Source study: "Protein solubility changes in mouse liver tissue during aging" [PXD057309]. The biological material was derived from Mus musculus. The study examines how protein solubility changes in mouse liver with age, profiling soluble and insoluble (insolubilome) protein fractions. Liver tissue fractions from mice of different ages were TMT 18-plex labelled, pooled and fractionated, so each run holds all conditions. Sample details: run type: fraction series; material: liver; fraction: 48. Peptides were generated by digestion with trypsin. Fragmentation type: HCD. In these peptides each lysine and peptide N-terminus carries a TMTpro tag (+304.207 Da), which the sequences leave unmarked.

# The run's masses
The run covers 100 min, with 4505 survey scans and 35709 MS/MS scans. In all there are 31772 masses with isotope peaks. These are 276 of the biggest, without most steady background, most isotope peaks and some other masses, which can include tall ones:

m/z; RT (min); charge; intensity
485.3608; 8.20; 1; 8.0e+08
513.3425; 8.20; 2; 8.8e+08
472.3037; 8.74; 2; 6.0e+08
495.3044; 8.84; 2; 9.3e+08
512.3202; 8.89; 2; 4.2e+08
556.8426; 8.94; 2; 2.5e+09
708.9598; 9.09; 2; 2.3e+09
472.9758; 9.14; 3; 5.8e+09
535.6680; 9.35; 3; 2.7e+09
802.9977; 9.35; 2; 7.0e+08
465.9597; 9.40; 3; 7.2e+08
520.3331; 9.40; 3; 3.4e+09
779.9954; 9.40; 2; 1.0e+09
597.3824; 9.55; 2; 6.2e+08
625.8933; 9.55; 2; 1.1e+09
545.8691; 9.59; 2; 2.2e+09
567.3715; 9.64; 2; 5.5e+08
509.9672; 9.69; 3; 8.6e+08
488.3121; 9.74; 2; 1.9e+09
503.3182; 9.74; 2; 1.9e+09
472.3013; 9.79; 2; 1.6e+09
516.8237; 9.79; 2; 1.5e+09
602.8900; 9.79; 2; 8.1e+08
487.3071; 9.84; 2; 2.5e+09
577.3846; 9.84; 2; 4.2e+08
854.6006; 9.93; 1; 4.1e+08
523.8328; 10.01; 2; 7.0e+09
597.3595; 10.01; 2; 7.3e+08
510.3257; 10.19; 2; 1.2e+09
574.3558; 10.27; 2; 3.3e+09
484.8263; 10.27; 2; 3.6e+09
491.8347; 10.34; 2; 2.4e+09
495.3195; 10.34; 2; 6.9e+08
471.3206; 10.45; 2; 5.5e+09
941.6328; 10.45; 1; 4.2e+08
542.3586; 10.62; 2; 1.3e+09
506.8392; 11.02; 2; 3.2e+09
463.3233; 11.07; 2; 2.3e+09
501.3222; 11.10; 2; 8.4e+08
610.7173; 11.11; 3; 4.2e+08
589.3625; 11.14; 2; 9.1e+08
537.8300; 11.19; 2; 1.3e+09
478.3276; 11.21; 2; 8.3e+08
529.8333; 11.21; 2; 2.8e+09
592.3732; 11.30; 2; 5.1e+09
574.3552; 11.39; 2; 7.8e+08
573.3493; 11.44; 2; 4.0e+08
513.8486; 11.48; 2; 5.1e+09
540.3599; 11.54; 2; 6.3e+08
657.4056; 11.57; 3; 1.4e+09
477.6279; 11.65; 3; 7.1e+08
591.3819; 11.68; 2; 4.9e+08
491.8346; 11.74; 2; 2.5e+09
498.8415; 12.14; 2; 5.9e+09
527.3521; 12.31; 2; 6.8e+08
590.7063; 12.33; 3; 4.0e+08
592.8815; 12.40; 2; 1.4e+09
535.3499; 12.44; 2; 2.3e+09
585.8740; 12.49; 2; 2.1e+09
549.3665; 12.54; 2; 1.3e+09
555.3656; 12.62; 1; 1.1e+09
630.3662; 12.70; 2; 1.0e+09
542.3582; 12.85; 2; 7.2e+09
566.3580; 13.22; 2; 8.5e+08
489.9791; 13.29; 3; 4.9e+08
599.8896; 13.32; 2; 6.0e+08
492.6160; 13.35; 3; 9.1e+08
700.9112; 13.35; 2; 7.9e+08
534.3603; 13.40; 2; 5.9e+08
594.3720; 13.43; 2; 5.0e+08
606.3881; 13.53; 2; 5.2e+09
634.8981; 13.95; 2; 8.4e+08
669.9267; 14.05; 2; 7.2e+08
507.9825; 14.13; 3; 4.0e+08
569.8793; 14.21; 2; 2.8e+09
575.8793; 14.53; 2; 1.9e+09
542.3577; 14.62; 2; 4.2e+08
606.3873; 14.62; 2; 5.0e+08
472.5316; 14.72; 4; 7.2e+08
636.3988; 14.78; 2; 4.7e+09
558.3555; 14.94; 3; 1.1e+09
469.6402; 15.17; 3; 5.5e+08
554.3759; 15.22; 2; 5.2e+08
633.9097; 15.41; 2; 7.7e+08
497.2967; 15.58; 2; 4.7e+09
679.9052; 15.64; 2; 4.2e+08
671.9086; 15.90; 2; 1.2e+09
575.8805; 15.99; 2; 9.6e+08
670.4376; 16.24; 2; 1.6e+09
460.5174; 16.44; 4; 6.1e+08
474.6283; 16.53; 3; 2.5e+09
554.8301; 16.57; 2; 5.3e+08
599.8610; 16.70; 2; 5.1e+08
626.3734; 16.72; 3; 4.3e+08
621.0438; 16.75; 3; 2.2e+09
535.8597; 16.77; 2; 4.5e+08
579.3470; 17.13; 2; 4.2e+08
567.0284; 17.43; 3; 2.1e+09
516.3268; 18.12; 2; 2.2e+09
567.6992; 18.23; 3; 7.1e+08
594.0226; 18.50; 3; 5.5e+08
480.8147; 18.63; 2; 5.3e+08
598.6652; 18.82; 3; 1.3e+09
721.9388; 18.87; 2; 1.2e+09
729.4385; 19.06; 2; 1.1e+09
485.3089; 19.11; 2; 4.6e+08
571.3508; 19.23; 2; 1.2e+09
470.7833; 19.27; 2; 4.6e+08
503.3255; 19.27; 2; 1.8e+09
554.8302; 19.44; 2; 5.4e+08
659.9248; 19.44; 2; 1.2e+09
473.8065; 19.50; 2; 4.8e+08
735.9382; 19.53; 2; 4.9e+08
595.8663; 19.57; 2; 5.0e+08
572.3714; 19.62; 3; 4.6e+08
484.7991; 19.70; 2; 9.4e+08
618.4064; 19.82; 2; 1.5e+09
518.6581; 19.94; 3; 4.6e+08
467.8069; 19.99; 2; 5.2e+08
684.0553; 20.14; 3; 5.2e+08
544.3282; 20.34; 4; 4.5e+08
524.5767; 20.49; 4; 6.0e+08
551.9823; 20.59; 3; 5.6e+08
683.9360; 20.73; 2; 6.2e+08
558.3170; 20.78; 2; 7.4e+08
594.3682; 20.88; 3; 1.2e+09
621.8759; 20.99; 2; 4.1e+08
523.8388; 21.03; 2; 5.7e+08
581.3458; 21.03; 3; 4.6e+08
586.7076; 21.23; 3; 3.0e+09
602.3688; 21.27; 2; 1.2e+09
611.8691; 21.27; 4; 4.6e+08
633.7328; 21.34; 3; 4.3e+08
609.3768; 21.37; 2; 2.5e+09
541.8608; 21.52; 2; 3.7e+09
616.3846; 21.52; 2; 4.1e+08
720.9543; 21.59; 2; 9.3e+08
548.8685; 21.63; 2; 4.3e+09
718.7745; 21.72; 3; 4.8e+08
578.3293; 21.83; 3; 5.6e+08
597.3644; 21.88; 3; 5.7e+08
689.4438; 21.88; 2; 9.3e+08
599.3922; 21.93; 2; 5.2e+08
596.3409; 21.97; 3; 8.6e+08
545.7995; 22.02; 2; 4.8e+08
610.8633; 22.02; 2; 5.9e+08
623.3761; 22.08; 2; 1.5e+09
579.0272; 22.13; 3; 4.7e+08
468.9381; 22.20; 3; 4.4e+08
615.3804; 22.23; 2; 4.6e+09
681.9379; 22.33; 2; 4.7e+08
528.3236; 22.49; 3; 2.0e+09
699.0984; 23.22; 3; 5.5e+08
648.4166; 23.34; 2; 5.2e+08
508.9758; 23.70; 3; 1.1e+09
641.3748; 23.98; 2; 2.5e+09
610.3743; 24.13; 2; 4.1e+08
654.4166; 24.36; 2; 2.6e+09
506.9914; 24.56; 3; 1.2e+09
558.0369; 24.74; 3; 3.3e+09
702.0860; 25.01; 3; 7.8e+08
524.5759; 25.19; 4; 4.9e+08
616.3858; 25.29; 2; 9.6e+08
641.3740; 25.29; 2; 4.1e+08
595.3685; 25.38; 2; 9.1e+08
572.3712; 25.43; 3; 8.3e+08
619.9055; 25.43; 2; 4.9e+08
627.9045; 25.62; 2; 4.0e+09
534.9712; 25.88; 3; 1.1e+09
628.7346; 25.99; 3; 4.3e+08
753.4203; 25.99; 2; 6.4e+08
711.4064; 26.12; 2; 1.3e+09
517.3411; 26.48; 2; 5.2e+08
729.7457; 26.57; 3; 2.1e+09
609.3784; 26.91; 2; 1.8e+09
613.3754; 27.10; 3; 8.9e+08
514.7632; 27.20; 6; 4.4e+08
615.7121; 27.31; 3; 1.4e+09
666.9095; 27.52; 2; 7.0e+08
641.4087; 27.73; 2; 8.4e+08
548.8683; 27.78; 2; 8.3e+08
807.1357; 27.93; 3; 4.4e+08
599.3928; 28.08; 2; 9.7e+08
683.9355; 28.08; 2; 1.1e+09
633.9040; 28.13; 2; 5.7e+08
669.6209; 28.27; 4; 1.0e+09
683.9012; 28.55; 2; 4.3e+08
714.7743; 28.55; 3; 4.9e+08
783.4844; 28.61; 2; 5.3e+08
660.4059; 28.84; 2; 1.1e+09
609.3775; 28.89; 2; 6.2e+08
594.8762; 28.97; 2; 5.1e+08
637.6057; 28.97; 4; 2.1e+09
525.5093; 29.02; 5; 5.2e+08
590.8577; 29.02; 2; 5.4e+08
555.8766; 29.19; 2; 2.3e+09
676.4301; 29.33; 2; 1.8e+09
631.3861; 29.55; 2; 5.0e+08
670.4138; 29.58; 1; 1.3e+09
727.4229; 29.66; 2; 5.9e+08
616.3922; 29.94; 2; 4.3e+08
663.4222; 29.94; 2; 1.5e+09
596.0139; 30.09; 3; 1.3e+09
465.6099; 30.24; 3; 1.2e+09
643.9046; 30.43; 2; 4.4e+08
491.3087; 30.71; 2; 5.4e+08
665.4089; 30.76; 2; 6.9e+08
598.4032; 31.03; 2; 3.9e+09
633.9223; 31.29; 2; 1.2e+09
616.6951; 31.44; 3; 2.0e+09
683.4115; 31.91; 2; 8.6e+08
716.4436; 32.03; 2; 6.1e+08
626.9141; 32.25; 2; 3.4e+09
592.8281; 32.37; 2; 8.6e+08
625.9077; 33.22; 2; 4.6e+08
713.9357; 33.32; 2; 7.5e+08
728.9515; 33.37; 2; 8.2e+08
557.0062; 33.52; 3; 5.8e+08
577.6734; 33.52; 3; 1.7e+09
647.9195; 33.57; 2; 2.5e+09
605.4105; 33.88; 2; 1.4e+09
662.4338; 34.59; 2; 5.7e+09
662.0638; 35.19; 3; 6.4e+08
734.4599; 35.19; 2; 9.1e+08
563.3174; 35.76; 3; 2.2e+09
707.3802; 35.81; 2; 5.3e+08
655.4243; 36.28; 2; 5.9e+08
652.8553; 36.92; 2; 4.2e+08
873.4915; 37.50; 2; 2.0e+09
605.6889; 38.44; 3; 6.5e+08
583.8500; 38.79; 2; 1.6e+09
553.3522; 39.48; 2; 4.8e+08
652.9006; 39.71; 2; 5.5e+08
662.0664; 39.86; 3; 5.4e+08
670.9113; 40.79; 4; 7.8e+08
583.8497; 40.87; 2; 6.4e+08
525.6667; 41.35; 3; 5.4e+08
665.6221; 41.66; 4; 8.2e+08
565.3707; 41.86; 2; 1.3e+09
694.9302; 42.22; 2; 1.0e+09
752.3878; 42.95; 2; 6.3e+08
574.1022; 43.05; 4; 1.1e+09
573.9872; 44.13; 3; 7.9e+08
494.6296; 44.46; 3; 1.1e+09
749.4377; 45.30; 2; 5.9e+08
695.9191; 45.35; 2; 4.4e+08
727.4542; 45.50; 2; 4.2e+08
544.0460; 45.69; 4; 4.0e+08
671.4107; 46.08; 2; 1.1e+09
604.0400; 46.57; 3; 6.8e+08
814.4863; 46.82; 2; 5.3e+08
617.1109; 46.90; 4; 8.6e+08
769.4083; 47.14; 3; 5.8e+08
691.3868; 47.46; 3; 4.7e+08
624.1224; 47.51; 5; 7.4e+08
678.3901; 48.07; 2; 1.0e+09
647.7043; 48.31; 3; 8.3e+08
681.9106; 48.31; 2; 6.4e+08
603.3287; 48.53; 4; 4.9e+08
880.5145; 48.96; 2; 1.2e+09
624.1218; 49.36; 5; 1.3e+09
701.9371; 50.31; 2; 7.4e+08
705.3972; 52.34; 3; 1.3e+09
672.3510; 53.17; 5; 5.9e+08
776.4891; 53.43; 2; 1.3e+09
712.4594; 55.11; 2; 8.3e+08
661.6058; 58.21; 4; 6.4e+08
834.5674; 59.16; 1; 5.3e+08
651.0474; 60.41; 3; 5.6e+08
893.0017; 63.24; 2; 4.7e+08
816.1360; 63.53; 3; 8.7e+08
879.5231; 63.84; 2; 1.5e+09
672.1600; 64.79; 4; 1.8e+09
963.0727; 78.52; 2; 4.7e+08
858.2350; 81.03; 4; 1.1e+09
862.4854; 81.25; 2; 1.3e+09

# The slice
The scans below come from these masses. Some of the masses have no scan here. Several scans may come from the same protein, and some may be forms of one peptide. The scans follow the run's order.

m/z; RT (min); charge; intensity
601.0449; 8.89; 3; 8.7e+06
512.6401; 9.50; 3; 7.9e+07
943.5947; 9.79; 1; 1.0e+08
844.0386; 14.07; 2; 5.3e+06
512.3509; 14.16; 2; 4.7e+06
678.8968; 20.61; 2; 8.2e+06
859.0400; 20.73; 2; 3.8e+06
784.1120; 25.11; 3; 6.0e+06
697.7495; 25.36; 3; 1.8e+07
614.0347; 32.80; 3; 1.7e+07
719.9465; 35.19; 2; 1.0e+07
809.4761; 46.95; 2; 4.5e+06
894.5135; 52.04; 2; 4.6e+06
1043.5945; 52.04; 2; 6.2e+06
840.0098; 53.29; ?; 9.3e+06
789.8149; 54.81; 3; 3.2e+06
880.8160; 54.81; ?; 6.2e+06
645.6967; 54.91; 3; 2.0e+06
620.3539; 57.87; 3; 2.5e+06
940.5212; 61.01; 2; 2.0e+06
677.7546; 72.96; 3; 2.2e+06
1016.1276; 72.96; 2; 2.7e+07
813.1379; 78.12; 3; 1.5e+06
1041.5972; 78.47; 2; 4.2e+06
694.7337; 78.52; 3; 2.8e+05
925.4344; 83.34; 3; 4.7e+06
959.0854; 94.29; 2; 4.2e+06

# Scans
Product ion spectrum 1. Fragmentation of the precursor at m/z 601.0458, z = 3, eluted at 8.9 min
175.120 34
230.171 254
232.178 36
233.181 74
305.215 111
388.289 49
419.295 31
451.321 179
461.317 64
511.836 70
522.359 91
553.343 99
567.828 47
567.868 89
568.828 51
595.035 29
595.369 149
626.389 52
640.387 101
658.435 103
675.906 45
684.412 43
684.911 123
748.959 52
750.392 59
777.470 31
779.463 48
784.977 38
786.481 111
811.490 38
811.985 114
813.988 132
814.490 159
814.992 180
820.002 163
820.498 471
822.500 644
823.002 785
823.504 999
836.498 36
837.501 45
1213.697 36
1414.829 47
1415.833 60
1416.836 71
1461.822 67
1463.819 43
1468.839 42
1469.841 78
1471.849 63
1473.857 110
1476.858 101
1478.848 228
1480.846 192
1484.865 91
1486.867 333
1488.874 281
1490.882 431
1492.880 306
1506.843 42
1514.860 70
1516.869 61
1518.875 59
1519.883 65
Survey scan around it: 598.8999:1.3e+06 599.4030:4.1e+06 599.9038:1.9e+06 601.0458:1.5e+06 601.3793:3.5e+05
Interpreted peaks: {"y1": 451.321, "y2": 522.359, "y4": 779.463, "b1": 461.317, "b3(2+)": 511.836, "b5(2+)": 640.387, "b6(2+)": 675.906, "precursor-18(3+)": 595.035, "precursor-17(3+)": 595.369, "intact tag": 305.215}
Proposed sequence: RKEQEAK (90%)

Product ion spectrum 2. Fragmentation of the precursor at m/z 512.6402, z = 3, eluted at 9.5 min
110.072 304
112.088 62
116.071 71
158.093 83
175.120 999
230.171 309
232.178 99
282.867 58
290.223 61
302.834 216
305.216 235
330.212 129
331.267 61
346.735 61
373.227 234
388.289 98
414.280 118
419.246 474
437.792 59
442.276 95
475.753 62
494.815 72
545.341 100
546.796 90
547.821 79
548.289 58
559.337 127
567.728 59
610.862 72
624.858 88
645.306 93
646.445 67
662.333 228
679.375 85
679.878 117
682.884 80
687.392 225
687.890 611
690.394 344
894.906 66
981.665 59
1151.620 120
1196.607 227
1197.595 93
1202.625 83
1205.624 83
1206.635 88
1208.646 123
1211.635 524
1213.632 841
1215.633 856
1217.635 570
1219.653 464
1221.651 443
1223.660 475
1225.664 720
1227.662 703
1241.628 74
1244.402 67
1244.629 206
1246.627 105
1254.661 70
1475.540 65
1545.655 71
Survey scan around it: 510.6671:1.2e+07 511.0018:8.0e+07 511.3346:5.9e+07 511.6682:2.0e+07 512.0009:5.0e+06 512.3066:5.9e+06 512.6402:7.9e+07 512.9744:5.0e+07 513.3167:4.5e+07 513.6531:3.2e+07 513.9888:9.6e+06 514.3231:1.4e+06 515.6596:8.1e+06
Interpreted peaks: {"y1": 175.120, "y3": 419.246, "y4": 548.289, "y5": 662.333, "y6(2+)": 547.821, "b1": 442.276, "b2(2+)": 437.792, "b3(2+)": 494.815, "b4(2+)": 559.337, "b5(2+)": 624.858, "y1-17": 158.093, "y5-17": 645.306, "a1": 414.280, "immonium H": 110.072, "immonium R-17": 112.088, "intact tag": 305.216}
Proposed sequence: HKNEMLR (99%)

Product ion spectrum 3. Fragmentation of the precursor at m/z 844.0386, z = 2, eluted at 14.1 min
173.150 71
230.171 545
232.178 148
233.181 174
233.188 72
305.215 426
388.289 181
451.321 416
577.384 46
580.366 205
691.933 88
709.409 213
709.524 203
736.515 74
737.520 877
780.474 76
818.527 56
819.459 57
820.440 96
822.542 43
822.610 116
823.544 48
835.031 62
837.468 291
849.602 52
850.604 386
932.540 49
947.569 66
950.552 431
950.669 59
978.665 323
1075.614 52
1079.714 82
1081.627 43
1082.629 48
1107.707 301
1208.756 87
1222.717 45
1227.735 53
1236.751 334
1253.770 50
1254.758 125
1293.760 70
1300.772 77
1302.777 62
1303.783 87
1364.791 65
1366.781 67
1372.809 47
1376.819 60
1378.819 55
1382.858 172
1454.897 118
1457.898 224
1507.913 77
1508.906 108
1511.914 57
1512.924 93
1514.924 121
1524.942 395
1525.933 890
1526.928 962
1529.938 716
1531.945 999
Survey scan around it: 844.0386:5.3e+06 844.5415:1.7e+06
Interpreted peaks: {"y1": 451.321, "y2": 580.366, "y3": 709.409, "y5": 837.468, "y6": 950.552, "b1": 737.520, "b2": 850.604, "b4": 978.665, "b5": 1107.707, "b6": 1236.751, "y5-18": 819.459, "y5-17": 820.440, "y6-18": 932.540, "a1": 709.524, "a2": 822.610, "a4": 950.669, "a5": 1079.714, "a6": 1208.756, "precursor-18(2+)": 835.031, "intact tag": 305.215}
Proposed sequence: KIGAEEK (95%)

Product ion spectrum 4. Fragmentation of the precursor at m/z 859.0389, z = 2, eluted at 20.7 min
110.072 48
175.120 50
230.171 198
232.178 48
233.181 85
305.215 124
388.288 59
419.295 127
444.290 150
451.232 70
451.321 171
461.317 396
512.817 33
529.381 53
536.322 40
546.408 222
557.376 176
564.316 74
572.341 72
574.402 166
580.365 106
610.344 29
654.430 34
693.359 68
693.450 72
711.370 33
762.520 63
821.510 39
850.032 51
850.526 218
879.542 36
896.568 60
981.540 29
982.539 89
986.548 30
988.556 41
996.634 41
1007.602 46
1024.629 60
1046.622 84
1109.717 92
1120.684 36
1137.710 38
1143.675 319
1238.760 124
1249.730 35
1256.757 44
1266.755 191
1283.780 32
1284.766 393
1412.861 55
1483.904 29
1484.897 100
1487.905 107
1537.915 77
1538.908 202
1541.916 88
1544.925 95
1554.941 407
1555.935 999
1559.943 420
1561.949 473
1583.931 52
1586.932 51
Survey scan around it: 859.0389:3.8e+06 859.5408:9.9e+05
Interpreted peaks: {"y1": 451.321, "y2": 580.365, "y3": 693.450, "y4": 821.510, "y6": 1046.622, "y7": 1143.675, "y7(2+)": 572.341, "y8": 1256.757, "b1": 461.317, "b2": 574.402, "b5": 896.568, "b6": 1024.629, "b6(2+)": 512.817, "b7": 1137.710, "b8": 1266.755, "y8-18": 1238.760, "b2-17": 557.376, "b3-17": 654.430, "b5-17": 879.542, "b6-17": 1007.602, "b7-17": 1120.684, "b8-17": 1249.730, "a2": 546.408, "a6": 996.634, "a7": 1109.717, "precursor-18(2+)": 850.032, "precursor-17(2+)": 850.526, "internal PPQQ": 451.232, "internal PPQQI": 564.316, "internal PPQQIE": 693.359, "intact tag": 305.215}
Proposed sequence: RLPPQQIEK (99%)

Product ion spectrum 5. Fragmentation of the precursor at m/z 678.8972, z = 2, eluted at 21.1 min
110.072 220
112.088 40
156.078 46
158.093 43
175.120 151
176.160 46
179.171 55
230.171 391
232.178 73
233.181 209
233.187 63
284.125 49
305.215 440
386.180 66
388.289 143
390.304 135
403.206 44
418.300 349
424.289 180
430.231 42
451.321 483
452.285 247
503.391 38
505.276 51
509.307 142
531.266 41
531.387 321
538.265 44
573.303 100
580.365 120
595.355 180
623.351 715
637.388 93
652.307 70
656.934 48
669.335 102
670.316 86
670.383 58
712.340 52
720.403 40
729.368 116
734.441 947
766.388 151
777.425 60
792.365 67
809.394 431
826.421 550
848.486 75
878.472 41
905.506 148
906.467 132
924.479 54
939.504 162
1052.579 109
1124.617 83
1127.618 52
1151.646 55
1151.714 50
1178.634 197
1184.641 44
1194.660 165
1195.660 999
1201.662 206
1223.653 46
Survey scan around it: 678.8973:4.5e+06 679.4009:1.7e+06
Interpreted peaks: {"y1": 451.321, "y2": 580.365, "y3": 637.388, "y4": 734.441, "y5": 848.486, "y6": 905.506, "b1": 452.285, "b2": 509.307, "b3": 623.351, "b4": 720.403, "b5": 777.425, "b6": 906.467, "a1": 424.289, "a3": 595.355, "a6": 878.472, "precursor-17(2+)": 670.383, "internal PGE": 284.125, "intact tag": 305.215}
Proposed sequence: FGNPGEK (99%)

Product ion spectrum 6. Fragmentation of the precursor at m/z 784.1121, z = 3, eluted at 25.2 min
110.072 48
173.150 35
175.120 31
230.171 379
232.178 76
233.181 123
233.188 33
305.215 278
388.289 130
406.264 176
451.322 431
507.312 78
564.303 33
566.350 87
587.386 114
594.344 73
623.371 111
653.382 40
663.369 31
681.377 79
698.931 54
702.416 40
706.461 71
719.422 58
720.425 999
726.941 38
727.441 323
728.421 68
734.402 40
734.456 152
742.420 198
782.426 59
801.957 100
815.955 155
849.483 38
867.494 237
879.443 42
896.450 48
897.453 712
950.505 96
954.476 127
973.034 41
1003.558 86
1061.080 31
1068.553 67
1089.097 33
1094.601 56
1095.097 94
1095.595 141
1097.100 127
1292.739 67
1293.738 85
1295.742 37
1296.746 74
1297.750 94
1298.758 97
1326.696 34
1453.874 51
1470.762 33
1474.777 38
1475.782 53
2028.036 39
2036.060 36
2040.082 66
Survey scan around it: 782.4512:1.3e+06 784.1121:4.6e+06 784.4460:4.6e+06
Interpreted peaks: {"y1": 451.322, "y2": 566.350, "y3": 623.371, "y4": 720.425, "y5": 867.494, "y7(2+)": 698.931, "y8": 1453.874, "y8(2+)": 727.441, "y13(2+)": 973.034, "b1": 406.264, "b2": 507.312, "b3": 594.344, "b4": 681.377, "b5": 782.426, "b6": 897.453, "b7": 954.476, "b9(2+)": 742.420, "b10(2+)": 815.955, "b13(2+)": 950.505, "y4-18": 702.416, "y5-18": 849.483, "b4-18": 663.369, "b6-18": 879.443, "a4": 653.382, "internal GPK": 587.386, "internal GPKF": 734.456, "intact tag": 305.215}
Proposed sequence: TTSSTDGPKFPGDK (99%)

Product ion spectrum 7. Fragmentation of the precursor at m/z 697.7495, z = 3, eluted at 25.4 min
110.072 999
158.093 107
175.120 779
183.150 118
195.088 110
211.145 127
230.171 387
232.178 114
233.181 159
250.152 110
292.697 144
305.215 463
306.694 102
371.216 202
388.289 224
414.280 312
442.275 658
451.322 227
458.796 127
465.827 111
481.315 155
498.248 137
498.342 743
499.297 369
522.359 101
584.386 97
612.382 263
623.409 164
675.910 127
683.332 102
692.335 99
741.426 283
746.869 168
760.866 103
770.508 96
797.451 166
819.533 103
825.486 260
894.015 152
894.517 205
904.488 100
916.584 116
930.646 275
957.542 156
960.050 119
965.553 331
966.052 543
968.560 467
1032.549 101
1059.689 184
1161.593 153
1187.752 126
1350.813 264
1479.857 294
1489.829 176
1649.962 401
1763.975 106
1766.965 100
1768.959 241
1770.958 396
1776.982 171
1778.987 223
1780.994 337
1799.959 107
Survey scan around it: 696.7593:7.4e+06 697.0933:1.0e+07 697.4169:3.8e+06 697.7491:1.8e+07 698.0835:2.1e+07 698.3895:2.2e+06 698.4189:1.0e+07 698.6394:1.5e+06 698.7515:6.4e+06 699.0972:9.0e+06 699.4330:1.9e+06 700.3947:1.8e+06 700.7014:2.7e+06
Interpreted peaks: {"y1": 175.120, "y4": 498.342, "y5": 930.646, "y5(2+)": 465.827, "y6": 1059.689, "y7": 1187.752, "y8": 1350.813, "y8(2+)": 675.910, "y9": 1479.857, "y11": 1649.962, "y11(2+)": 825.486, "b1": 442.275, "b2": 499.297, "b2(2+)": 250.152, "b3": 612.382, "b3(2+)": 306.694, "b4": 741.426, "b4(2+)": 371.216, "b5": 904.488, "b6": 1032.549, "b7": 1161.593, "b8(2+)": 797.451, "y1-17": 158.093, "y4-17": 481.315, "b10-17(2+)": 894.015, "a1": 414.280, "a3": 584.386, "internal PL-28": 183.150, "internal PL": 211.145, "immonium H": 110.072, "intact tag": 305.215, "b10-17(2+) iso1": 894.517}
Proposed sequence: HGIEYQEKPLLR (99%)

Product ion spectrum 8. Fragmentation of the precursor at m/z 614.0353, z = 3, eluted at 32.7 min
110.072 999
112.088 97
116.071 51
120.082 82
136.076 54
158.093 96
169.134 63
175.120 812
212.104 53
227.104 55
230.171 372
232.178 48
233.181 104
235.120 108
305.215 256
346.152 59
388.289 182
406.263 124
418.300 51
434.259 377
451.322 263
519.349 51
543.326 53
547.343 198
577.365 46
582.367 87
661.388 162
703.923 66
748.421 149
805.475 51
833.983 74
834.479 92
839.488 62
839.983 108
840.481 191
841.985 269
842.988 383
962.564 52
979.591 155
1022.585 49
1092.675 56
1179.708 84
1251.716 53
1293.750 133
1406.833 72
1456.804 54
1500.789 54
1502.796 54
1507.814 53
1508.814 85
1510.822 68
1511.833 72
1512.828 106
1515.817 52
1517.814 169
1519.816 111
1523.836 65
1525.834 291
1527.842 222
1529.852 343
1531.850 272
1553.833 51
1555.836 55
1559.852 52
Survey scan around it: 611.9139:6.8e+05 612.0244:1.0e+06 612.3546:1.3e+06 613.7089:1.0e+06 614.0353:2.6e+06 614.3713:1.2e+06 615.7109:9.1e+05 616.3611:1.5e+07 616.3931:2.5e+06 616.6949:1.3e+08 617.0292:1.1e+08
Interpreted peaks: {"y1": 175.120, "y6": 979.591, "y7": 1092.675, "y8": 1179.708, "y9": 1293.750, "y10": 1406.833, "y10(2+)": 703.923, "b1": 434.259, "b2": 547.343, "b3": 661.388, "b4": 748.421, "y1-17": 158.093, "y6-17": 962.564, "a1": 406.263, "a2": 519.349, "internal SGK": 577.365, "immonium R-17": 112.088, "intact tag": 305.215}
Proposed sequence: EINSLSGKLDR (99%)

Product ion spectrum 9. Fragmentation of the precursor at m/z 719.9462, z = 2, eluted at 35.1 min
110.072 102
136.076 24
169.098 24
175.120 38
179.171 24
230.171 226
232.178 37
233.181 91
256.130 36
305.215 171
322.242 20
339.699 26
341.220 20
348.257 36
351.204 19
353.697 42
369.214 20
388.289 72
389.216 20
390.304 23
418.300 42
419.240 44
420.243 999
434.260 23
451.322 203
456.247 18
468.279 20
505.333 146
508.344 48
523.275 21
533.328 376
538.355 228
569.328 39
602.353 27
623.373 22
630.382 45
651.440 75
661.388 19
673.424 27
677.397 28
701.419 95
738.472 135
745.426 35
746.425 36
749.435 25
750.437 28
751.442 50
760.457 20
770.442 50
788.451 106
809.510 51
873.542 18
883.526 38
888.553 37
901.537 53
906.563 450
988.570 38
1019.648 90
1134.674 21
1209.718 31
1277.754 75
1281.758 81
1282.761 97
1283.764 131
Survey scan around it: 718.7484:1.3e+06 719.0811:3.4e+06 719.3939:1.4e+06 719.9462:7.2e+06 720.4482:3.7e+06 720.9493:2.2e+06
Interpreted peaks: {"y1": 451.322, "y2": 538.355, "y3": 651.440, "y4": 738.472, "y5": 809.510, "y6": 906.563, "y7": 1019.648, "b1": 420.243, "b2": 533.328, "b3": 630.382, "b4": 701.419, "b5": 788.451, "b6": 901.537, "b7": 988.570, "y6-18": 888.553, "b5-18": 770.442, "b6-18": 883.526, "a2": 505.333, "a4": 673.424, "a5": 760.457, "a6": 873.542, "internal PA": 169.098, "internal PAS": 256.130, "internal IPAS": 369.214, "internal PASLS": 456.247, "intact tag": 305.215}
Proposed sequence: DIPASLSK (99%)

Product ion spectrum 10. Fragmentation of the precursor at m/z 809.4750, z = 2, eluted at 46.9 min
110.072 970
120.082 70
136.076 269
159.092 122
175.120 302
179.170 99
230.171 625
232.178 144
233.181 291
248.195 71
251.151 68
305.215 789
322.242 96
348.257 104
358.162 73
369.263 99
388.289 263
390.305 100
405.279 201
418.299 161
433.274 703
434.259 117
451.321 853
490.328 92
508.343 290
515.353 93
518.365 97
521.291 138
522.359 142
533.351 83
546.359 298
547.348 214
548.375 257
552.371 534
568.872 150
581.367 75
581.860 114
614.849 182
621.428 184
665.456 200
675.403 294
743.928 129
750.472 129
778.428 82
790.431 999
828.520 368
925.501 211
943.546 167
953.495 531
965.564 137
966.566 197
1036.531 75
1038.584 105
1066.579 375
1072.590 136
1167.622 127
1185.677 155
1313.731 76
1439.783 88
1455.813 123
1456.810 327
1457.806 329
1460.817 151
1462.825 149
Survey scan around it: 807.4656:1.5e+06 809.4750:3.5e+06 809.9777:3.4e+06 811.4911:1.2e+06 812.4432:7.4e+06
Interpreted peaks: {"y1": 451.321, "y2": 552.371, "y3": 665.456, "y4": 828.520, "y5": 943.546, "y6": 1072.590, "y7": 1185.677, "b1": 433.274, "b2": 546.359, "b3": 675.403, "b4": 790.431, "b5": 953.495, "b6": 1066.579, "b7": 1167.622, "a1": 405.279, "a2": 518.365, "a5": 925.501, "a6": 1038.584, "internal LED": 358.162, "immonium Y": 136.076, "intact tag": 305.215}
Proposed sequence: QLEDYLTK (99%)

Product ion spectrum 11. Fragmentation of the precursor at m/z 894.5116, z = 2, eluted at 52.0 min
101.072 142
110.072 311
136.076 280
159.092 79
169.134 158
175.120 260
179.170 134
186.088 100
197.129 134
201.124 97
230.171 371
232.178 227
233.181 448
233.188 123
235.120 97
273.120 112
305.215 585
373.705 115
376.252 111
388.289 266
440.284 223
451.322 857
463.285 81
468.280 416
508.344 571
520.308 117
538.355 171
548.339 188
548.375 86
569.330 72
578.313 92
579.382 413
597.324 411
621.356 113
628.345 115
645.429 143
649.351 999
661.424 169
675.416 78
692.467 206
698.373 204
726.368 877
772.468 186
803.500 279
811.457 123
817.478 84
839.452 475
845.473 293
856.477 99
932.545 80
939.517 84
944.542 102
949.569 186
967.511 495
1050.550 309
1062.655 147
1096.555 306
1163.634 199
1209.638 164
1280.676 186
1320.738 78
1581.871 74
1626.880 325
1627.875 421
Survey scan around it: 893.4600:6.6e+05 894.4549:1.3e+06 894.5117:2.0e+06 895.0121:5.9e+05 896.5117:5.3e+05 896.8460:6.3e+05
Interpreted peaks: {"y1": 451.322, "y3": 692.467, "y7": 1062.655, "b2": 597.324, "b3": 726.368, "b6": 967.511, "b7": 1096.555, "y4-18": 803.500, "a2": 569.330, "a3": 698.373, "a6": 939.517, "immonium Q": 101.072, "immonium Y": 136.076, "intact tag": 305.215}
Proposed sequence: EYEAAVEQLK (20%); YEEAAVEQLK (20%); EYEAAVELQK (5%)
Two adjacent residues could be the other way round.

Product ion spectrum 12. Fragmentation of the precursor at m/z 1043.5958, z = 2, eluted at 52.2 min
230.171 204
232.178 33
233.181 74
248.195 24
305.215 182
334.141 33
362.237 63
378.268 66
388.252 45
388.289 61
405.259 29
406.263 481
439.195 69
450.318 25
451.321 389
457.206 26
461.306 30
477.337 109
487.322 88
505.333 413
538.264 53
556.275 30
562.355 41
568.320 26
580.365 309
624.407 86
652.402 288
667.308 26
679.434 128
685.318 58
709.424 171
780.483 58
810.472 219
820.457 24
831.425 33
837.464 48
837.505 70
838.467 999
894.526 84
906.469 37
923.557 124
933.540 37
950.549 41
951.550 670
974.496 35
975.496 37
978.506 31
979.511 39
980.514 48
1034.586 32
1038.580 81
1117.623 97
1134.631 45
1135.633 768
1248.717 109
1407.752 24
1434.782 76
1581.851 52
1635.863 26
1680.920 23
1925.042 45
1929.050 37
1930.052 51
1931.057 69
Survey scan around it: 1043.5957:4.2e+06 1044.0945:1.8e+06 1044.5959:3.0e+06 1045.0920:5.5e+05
Interpreted peaks: {"y1": 451.321, "y2": 580.365, "y3": 679.434, "y4": 780.483, "y5": 837.505, "y6": 894.526, "y8": 1038.580, "y9(2+)": 568.320, "y10": 1248.717, "y12": 1434.782, "y13": 1581.851, "y14": 1680.920, "b1": 406.263, "b2": 505.333, "b3": 652.402, "b4": 709.424, "b5": 838.467, "b6": 951.550, "b8": 1135.633, "b12": 1407.752, "b14": 1635.863, "y2-18": 562.355, "b2-18": 487.322, "b5-18": 820.457, "b6-18": 933.540, "b8-18": 1117.623, "a1": 378.268, "a2": 477.337, "a3": 624.407, "a5": 810.472, "a6": 923.557, "precursor-18(2+)": 1034.586, "internal FGE": 334.141, "internal PSGGGT": 457.206, "intact tag": 305.215}
Proposed sequence: TVFGELPSGGGTVEK (99%)

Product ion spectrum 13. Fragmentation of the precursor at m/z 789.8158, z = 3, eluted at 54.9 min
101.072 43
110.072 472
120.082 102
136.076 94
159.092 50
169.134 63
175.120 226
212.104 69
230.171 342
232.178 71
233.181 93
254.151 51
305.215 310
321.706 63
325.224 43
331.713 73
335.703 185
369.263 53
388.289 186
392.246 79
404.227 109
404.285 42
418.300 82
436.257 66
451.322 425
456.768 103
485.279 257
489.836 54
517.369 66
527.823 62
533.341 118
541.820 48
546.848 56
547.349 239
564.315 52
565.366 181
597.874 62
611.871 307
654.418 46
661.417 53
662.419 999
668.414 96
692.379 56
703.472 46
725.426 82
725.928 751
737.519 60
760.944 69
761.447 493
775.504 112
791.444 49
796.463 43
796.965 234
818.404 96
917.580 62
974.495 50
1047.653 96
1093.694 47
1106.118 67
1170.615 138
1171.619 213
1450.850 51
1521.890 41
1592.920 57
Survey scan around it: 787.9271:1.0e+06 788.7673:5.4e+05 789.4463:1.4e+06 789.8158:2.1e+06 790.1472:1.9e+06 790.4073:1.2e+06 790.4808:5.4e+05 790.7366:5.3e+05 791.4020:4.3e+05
Interpreted peaks: {"y1": 451.322, "y2": 565.366, "y3": 662.419, "y3(2+)": 331.713, "y4": 775.504, "y6": 917.580, "b1": 737.519, "b1(2+)": 369.263, "b3(2+)": 489.836, "b4": 1093.694, "b4(2+)": 547.349, "b5(2+)": 611.871, "b6(2+)": 668.414, "b7": 1450.850, "b7(2+)": 725.928, "b8": 1521.890, "b8(2+)": 761.447, "b9": 1592.920, "b9(2+)": 796.965, "internal PN": 212.104, "immonium Q": 101.072, "intact tag": 305.215}
Proposed sequence: KLQDEIDAALPNK (99%)

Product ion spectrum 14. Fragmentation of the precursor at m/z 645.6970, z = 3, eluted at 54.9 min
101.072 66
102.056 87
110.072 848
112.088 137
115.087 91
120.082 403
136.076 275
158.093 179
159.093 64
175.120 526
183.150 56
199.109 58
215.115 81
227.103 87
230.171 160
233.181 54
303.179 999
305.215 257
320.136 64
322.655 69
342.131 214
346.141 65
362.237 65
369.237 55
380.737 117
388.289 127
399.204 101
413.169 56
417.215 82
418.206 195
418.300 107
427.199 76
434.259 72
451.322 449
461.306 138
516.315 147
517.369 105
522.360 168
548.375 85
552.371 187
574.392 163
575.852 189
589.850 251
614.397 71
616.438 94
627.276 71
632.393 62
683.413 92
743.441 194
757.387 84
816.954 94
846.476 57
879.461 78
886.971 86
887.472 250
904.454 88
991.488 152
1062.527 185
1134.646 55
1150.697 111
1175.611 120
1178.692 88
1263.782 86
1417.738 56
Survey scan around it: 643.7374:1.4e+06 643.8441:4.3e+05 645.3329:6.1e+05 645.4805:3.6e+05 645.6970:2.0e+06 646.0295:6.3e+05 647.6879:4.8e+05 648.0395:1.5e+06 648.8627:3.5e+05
Interpreted peaks: {"y1": 175.120, "y3": 303.179, "y4": 418.206, "y6(2+)": 322.655, "y7": 757.387, "y8": 904.454, "y9": 991.488, "y10": 1062.527, "y11": 1175.611, "y13": 1417.738, "b1": 362.237, "b4(2+)": 380.737, "b7(2+)": 516.315, "b8": 1178.692, "b8(2+)": 589.850, "b12(2+)": 816.954, "y1-17": 158.093, "y2-17": 215.115, "y6-17": 627.276, "b3-17": 614.397, "b4-17": 743.441, "a8": 1150.697, "internal PE-28": 199.109, "internal PE": 227.103, "internal PED": 342.131, "internal PEDA": 413.169, "immonium E": 102.056, "immonium R-17": 112.088, "immonium F": 120.082, "intact tag": 305.215}
Proposed sequence: GRLEIASFLPEDAGR (99%)

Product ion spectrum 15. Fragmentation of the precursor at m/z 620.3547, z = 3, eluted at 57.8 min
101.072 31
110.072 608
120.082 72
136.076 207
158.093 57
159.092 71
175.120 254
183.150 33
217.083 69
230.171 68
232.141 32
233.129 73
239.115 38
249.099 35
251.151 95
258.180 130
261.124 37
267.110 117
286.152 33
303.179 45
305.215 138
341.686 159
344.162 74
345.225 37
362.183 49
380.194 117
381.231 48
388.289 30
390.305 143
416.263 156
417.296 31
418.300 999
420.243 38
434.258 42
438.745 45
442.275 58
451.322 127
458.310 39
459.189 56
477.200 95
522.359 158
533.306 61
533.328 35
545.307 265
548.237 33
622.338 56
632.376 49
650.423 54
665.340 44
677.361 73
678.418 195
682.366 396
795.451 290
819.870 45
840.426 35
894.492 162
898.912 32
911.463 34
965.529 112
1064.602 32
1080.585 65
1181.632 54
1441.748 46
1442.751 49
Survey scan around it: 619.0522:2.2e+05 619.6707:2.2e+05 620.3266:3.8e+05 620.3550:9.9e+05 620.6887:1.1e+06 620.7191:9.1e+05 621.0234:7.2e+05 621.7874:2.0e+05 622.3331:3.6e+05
Interpreted peaks: {"y1": 175.120, "y2": 303.179, "y3": 416.263, "y4": 545.307, "y5": 682.366, "y5(2+)": 341.686, "y6": 795.451, "y9": 1080.585, "y10": 1181.632, "y12": 1441.748, "b1": 418.300, "b3": 678.418, "b5": 894.492, "b6": 965.529, "b7": 1064.602, "y1-17": 158.093, "y2-17": 286.152, "y5-17": 665.340, "a1": 390.305, "a3": 650.423, "internal TD": 217.083, "internal PY-28": 233.129, "internal HE-28": 239.115, "internal HE-18": 249.099, "internal LH": 251.151, "internal PY": 261.124, "internal HE": 267.110, "internal LHE-18": 362.183, "internal LHE": 380.194, "internal PYTD": 477.200, "internal PYTDA": 548.237, "immonium Q": 101.072, "immonium H": 110.072, "immonium Y": 136.076, "intact tag": 305.215, "y12 iso1": 1442.751}
Proposed sequence: LPYTDAVLHEIQR (99%)

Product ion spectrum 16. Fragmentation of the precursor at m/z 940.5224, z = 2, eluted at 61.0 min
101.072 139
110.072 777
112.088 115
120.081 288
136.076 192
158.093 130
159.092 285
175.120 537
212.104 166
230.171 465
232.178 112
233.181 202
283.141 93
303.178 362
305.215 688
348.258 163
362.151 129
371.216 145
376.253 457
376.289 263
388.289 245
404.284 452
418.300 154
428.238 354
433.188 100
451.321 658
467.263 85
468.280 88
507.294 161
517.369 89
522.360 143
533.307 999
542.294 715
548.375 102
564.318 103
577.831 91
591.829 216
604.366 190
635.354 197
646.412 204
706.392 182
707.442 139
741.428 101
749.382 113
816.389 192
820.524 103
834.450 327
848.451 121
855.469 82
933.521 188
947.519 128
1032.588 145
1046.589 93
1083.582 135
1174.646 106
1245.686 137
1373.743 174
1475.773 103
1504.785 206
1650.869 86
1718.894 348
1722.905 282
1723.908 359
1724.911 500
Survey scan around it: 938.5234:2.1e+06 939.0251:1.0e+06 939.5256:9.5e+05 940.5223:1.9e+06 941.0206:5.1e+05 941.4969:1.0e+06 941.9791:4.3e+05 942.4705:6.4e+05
Interpreted peaks: {"y1": 175.120, "y5": 533.307, "y7": 749.382, "y8": 848.451, "y9": 947.519, "y10": 1046.589, "y11": 1174.646, "y12": 1245.686, "y14": 1373.743, "y15": 1504.785, "b1": 376.253, "b2": 507.294, "b3": 564.318, "b4": 635.354, "b5": 706.392, "b6": 834.450, "b7": 933.521, "b8": 1032.588, "y1-17": 158.093, "a1": 348.258, "immonium Q": 101.072, "immonium R-17": 112.088, "intact tag": 305.215}
Proposed sequence: AMGAAQVVVTDLSASR (99%)

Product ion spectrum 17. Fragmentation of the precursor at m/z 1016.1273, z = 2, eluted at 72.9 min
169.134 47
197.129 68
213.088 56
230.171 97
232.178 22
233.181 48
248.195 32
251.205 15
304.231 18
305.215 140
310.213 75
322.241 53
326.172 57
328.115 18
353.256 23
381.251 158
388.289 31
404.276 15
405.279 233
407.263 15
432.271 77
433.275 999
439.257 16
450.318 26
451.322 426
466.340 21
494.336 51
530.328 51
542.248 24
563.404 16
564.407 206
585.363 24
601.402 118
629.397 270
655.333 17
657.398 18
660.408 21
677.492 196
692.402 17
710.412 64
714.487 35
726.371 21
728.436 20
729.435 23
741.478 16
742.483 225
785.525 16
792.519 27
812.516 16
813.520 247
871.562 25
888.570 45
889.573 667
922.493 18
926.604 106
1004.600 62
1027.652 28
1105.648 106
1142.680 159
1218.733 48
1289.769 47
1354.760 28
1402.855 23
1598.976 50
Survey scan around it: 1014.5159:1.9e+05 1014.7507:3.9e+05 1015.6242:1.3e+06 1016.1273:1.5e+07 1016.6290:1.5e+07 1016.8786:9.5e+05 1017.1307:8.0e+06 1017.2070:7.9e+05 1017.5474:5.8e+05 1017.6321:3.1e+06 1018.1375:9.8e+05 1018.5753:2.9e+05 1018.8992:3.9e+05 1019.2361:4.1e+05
Interpreted peaks: {"y1": 451.322, "y2": 564.407, "y3": 677.492, "y4": 792.519, "y5": 889.573, "y6": 1004.600, "y7": 1105.648, "y8": 1218.733, "y9": 1289.769, "y10": 1402.855, "y12": 1598.976, "b1": 433.275, "b2": 530.328, "b3": 629.397, "b4": 742.483, "b5": 813.520, "b6": 926.604, "b7": 1027.652, "b8": 1142.680, "b10": 1354.760, "y5-18": 871.562, "a1": 405.279, "a3": 601.402, "a4": 714.487, "a5": 785.525, "internal PV-28": 169.134, "internal PV": 197.129, "internal DP": 213.088, "internal PVL": 310.213, "internal PDI": 326.172, "internal DPD": 328.115, "internal PVLA": 381.251, "internal PDII": 439.257, "internal PVLAI": 494.336, "intact tag": 305.215}
Proposed sequence: QPVLAITDPDIIK (99%)

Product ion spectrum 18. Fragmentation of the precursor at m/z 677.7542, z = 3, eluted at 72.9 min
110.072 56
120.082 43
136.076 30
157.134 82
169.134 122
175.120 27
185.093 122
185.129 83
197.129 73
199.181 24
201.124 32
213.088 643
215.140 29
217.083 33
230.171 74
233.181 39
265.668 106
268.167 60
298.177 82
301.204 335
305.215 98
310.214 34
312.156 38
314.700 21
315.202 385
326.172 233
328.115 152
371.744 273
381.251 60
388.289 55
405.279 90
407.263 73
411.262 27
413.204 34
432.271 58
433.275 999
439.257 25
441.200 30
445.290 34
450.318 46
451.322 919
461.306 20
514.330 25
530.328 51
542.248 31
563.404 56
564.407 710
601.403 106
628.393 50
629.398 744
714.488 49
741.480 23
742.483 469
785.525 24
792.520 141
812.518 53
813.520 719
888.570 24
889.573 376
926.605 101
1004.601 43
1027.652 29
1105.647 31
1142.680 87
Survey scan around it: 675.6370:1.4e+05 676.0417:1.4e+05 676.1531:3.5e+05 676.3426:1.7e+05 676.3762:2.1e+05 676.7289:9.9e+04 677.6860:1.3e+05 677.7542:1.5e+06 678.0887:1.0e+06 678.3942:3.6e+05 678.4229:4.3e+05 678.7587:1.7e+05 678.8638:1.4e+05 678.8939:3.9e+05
The same neutral mass as scan 17, in a different charge state and at about the same time. Shared peaks include that scan's b7, b8, y1, y2, y4, y5, y6 and y7.
Interpreted peaks: {"y1": 451.322, "y2": 564.407, "y4": 792.520, "y5": 889.573, "y5(2+)": 445.290, "y6": 1004.601, "y7": 1105.647, "b1": 433.275, "b2": 530.328, "b3": 629.398, "b4": 742.483, "b5": 813.520, "b6": 926.605, "b7": 1027.652, "b8": 1142.680, "a1": 405.279, "a3": 601.403, "a4": 714.488, "a5": 785.525, "internal LA-28": 157.134, "internal PV-28": 169.134, "internal DP-28": 185.093, "internal LA": 185.129, "internal PV": 197.129, "internal DP": 213.088, "internal IT": 215.140, "internal TD": 217.083, "internal PVL": 310.214, "internal PDI": 326.172, "internal DPD": 328.115, "internal PVLA": 381.251, "internal PDII": 439.257, "internal DPDI": 441.200, "intact tag": 305.215}
Proposed sequence: QPVLAITDPDIIK (99%)

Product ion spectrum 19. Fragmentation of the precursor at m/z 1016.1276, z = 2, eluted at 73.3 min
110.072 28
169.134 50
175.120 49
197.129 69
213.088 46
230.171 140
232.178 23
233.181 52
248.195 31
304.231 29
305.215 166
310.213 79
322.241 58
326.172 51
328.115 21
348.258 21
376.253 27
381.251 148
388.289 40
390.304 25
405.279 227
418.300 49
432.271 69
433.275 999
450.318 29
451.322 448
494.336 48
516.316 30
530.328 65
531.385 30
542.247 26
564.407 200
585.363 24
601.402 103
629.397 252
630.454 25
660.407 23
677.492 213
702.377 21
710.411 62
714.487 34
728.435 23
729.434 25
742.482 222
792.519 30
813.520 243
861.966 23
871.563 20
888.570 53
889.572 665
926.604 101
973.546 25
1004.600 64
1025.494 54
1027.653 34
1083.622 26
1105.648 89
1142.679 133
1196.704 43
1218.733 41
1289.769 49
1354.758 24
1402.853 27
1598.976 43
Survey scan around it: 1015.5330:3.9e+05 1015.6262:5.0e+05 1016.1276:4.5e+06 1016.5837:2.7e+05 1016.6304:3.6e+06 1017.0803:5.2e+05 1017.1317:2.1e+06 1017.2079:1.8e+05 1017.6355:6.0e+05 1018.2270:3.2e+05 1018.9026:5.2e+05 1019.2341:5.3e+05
The same neutral mass as scan 18, at another charge and at about the same time. Recurring here: scan 18's b7, b8, y1, y2, y4, y5, y6 and y7.
Interpreted peaks: {"y1": 451.322, "y2": 564.407, "y3": 677.492, "y4": 792.519, "y5": 889.572, "y6": 1004.600, "y7": 1105.648, "y8": 1218.733, "y9": 1289.769, "y10": 1402.853, "y12": 1598.976, "b1": 433.275, "b2": 530.328, "b3": 629.397, "b4": 742.482, "b5": 813.520, "b6": 926.604, "b7": 1027.653, "b8": 1142.679, "b10": 1354.758, "y5-18": 871.563, "a1": 405.279, "a3": 601.402, "a4": 714.487, "internal PV-28": 169.134, "internal PV": 197.129, "internal DP": 213.088, "internal PVL": 310.213, "internal PDI": 326.172, "internal DPD": 328.115, "internal PVLA": 381.251, "internal PVLAI": 494.336, "intact tag": 305.215}
Proposed sequence: QPVLAITDPDIIK (99%)

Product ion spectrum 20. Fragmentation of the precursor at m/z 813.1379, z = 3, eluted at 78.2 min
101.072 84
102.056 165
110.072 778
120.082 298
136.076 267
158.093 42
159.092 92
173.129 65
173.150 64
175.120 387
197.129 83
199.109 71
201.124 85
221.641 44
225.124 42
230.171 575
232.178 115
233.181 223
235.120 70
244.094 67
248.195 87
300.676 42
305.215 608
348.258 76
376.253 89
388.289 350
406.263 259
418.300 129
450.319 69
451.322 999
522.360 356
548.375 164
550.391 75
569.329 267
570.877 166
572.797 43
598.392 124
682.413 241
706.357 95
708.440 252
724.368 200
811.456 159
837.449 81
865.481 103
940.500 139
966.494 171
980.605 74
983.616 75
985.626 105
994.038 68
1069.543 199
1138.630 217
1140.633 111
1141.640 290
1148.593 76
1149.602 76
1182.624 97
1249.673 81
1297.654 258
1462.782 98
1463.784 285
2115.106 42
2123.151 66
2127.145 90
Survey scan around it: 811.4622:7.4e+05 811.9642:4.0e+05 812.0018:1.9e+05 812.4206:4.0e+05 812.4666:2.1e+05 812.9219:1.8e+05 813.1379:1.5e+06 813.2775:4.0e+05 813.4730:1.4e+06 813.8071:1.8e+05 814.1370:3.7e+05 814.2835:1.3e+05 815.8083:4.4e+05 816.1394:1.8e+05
Interpreted peaks: {"y1": 451.322, "y2": 522.360, "y3": 708.440, "y4(2+)": 570.877, "b1": 406.263, "b2": 569.329, "b3": 682.413, "b4": 811.456, "b5": 940.500, "b6": 1069.543, "b7": 1182.624, "b8": 1297.654, "b9(2+)": 865.481, "b11(2+)": 994.038, "immonium E": 102.056, "immonium Y": 136.076, "immonium W": 159.092, "intact tag": 305.215}
Proposed sequence: TYLEEELDKWAK (99%)

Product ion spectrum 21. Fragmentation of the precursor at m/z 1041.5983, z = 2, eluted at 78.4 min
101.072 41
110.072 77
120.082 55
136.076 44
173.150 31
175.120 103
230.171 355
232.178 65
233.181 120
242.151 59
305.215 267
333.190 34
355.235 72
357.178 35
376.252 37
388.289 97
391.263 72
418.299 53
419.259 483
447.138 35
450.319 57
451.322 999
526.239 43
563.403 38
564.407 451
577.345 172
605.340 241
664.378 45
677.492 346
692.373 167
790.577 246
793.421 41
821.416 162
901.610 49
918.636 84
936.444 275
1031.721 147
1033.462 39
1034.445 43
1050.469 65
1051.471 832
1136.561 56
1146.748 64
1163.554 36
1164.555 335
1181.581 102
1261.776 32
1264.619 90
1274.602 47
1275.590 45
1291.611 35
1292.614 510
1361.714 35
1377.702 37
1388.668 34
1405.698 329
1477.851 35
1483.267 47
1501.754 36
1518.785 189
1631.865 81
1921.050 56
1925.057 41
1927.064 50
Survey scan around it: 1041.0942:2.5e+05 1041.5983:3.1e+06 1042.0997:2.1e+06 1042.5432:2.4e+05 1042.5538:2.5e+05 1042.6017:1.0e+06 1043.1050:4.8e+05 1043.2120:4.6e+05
Interpreted peaks: {"y1": 451.322, "y2": 564.407, "y3": 677.492, "y4": 790.577, "y5": 918.636, "y6": 1031.721, "y7": 1146.748, "y8": 1261.776, "y10": 1477.851, "b1": 419.259, "b2": 605.340, "b3": 692.373, "b4": 821.416, "b5": 936.444, "b6": 1051.471, "b7": 1164.555, "b8": 1292.614, "b9": 1405.698, "b10": 1518.785, "b11": 1631.865, "y5-17": 901.610, "b6-18": 1033.462, "b6-17": 1034.445, "b8-18": 1274.602, "b8-17": 1275.590, "b9-17": 1388.668, "b10-17": 1501.754, "a1": 391.263, "a2": 577.345, "a3": 664.378, "a4": 793.421, "a7": 1136.561, "a8": 1264.619, "a9": 1377.702, "internal LQ": 242.151, "internal LQL": 355.235, "internal DLQ": 357.178, "internal SEDD": 447.138, "immonium Q": 101.072, "intact tag": 305.215}
Proposed sequence: NWSEDDLQLLIK (99%)

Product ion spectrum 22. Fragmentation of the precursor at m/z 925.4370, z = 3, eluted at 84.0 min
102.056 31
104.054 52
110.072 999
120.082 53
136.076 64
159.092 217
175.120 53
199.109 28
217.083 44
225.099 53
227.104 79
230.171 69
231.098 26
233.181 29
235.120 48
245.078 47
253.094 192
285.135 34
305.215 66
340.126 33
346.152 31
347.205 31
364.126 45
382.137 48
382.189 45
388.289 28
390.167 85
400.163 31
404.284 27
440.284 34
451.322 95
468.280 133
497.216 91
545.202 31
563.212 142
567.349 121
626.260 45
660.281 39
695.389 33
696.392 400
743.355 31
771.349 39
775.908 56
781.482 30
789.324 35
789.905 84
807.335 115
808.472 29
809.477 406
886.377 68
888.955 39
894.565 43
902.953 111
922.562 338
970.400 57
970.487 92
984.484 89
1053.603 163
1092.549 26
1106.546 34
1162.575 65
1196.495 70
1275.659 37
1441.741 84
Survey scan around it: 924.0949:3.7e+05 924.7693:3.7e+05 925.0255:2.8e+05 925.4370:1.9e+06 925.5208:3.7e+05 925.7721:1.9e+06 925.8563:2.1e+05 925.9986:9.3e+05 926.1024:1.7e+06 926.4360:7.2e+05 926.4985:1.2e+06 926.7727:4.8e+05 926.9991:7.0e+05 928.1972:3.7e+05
Interpreted peaks: {"y4": 563.212, "y6": 807.335, "y7": 970.400, "y9": 1196.495, "b1": 468.280, "b2": 567.349, "b3": 696.392, "b4": 809.477, "b5": 922.562, "b6": 1053.603, "b9": 1441.741, "b10(2+)": 789.905, "b12(2+)": 902.953, "b13(2+)": 984.484, "b15(2+)": 1106.546, "y4-18": 545.202, "y6-18": 789.324, "a1": 440.284, "a4": 781.482, "a5": 894.565, "internal PE-28": 199.109, "internal DE-28": 217.083, "internal DH-28": 225.099, "internal PE": 227.104, "internal HP": 235.120, "internal DE": 245.078, "internal DH": 253.094, "internal FH": 285.135, "internal SDH": 340.126, "internal HDE-18": 364.126, "internal HDE": 382.137, "internal PFH": 382.189, "internal PEY": 390.167, "internal FHD": 400.163, "internal PFHD": 497.216, "internal PFHDE": 626.260, "internal PEYPFH": 771.349, "immonium E": 102.056, "immonium M": 104.054, "immonium H": 110.072, "immonium F": 120.082, "immonium Y": 136.076, "immonium W": 159.092, "intact tag": 305.215}
Proposed sequence: YVELLMWSDHPEYPFHDEY (99%)

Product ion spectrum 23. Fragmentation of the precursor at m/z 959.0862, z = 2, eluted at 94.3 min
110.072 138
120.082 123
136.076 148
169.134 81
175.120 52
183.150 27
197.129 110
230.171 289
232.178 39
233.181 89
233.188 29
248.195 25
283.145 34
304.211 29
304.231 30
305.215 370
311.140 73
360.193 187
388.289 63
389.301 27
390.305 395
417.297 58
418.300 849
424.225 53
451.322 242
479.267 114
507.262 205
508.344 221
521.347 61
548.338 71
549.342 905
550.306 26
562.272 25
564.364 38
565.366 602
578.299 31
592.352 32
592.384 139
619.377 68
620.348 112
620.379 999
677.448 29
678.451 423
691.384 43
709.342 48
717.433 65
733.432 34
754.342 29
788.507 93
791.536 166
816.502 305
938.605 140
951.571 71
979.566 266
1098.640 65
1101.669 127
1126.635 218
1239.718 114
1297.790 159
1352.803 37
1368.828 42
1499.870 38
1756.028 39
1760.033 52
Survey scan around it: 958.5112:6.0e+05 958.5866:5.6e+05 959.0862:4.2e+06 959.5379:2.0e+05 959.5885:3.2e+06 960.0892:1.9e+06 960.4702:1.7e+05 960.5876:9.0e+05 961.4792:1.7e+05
Interpreted peaks: {"y1": 451.322, "y2": 508.344, "y3": 565.366, "y4": 678.451, "y5": 791.536, "y6": 938.605, "y7": 1101.669, "y9": 1297.790, "y10": 1368.828, "y11": 1499.870, "b1": 418.300, "b2": 549.342, "b3": 620.379, "b4": 717.433, "b5": 816.502, "b6": 979.566, "b7": 1126.635, "b8": 1239.718, "b9": 1352.803, "y3-17": 548.338, "a1": 390.305, "a2": 521.347, "a3": 592.384, "a5": 788.507, "a6": 951.571, "a7": 1098.640, "internal PV-28": 169.134, "internal PV": 197.129, "internal YF-28": 283.145, "internal YF": 311.140, "internal PVY": 360.193, "internal YFI": 424.225, "internal PVYF": 507.262, "internal PVYFI": 620.348, "internal PVYFIL": 733.432, "immonium F": 120.082, "immonium Y": 136.076, "intact tag": 305.215}
Proposed sequence: IMAPVYFILGGK (99%)

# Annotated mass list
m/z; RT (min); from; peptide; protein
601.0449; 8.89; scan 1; RKEQEAK; Dnajc2
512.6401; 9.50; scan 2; HKNEMLR; Atad3a
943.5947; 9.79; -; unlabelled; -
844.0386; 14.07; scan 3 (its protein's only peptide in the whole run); KIGAEEK; Znf112 (rests on one peptide)
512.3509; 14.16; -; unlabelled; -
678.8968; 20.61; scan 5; FGNPGEK; Ddx5
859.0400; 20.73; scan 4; RLPPQQIEK; Capzb
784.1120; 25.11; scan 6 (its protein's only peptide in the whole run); TTSSTDGPKFPGDK; Cnot2 (rests on one peptide)
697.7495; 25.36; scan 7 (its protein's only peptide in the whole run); HGIEYQEKPLLR; Fads2 (rests on one peptide)
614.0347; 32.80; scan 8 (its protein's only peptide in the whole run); EINSLSGKLDR; Ccdc22 (rests on one peptide)
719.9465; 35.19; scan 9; DIPASLSK; Cyp2c23
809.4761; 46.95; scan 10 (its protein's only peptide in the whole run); QLEDYLTK; Pld1 (rests on one peptide)
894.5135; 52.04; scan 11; EYEAAVEQLK (only a guess); Atad3a, if the peptide is right
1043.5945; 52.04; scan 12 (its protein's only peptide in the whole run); TVFGELPSGGGTVEK; Galm (rests on one peptide)
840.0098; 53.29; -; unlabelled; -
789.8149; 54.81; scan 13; KLQDEIDAALPNK; Cyp3a13
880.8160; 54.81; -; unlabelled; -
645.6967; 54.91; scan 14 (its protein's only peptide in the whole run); GRLEIASFLPEDAGR; Fgfr4 (rests on one peptide)
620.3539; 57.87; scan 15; LPYTDAVLHEIQR; Cyp2c23
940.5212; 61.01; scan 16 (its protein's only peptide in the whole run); AMGAAQVVVTDLSASR; Sord (rests on one peptide)
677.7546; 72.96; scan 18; QPVLAITDPDIIK; Cyp3a13
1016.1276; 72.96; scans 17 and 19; QPVLAITDPDIIK; Cyp3a13
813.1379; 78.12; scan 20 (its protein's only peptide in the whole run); TYLEEELDKWAK; Kynu (rests on one peptide)
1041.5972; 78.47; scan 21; NWSEDDLQLLIK; Dnajc2
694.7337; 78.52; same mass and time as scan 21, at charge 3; NWSEDDLQLLIK; Dnajc2
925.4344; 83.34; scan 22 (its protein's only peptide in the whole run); YVELLMWSDHPEYPFHDEY; Akr1d1 (rests on one peptide)
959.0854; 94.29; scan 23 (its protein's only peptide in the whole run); IMAPVYFILGGK; Asah1 (rests on one peptide)

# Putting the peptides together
- Scans 1 and 21: 2 peptides of DnaJ homolog subfamily C member 2 (Dnajc2, P54103). These scans cover residues 303-309 and 453-464 of its 621 residues.
- Scans 9 and 15: 2 peptides of Cytochrome P450 2C44 (Cyp2c23, E9Q5K4). These scans cover residues 53-60 and 349-361 of its 494 residues.
- Scans 13, 17, 18 and 19: 2 peptides of Cytochrome P450 3A13 (Cyp3a13, Q64464). These scans cover residues 79-91 and 330-342 of its 503 residues.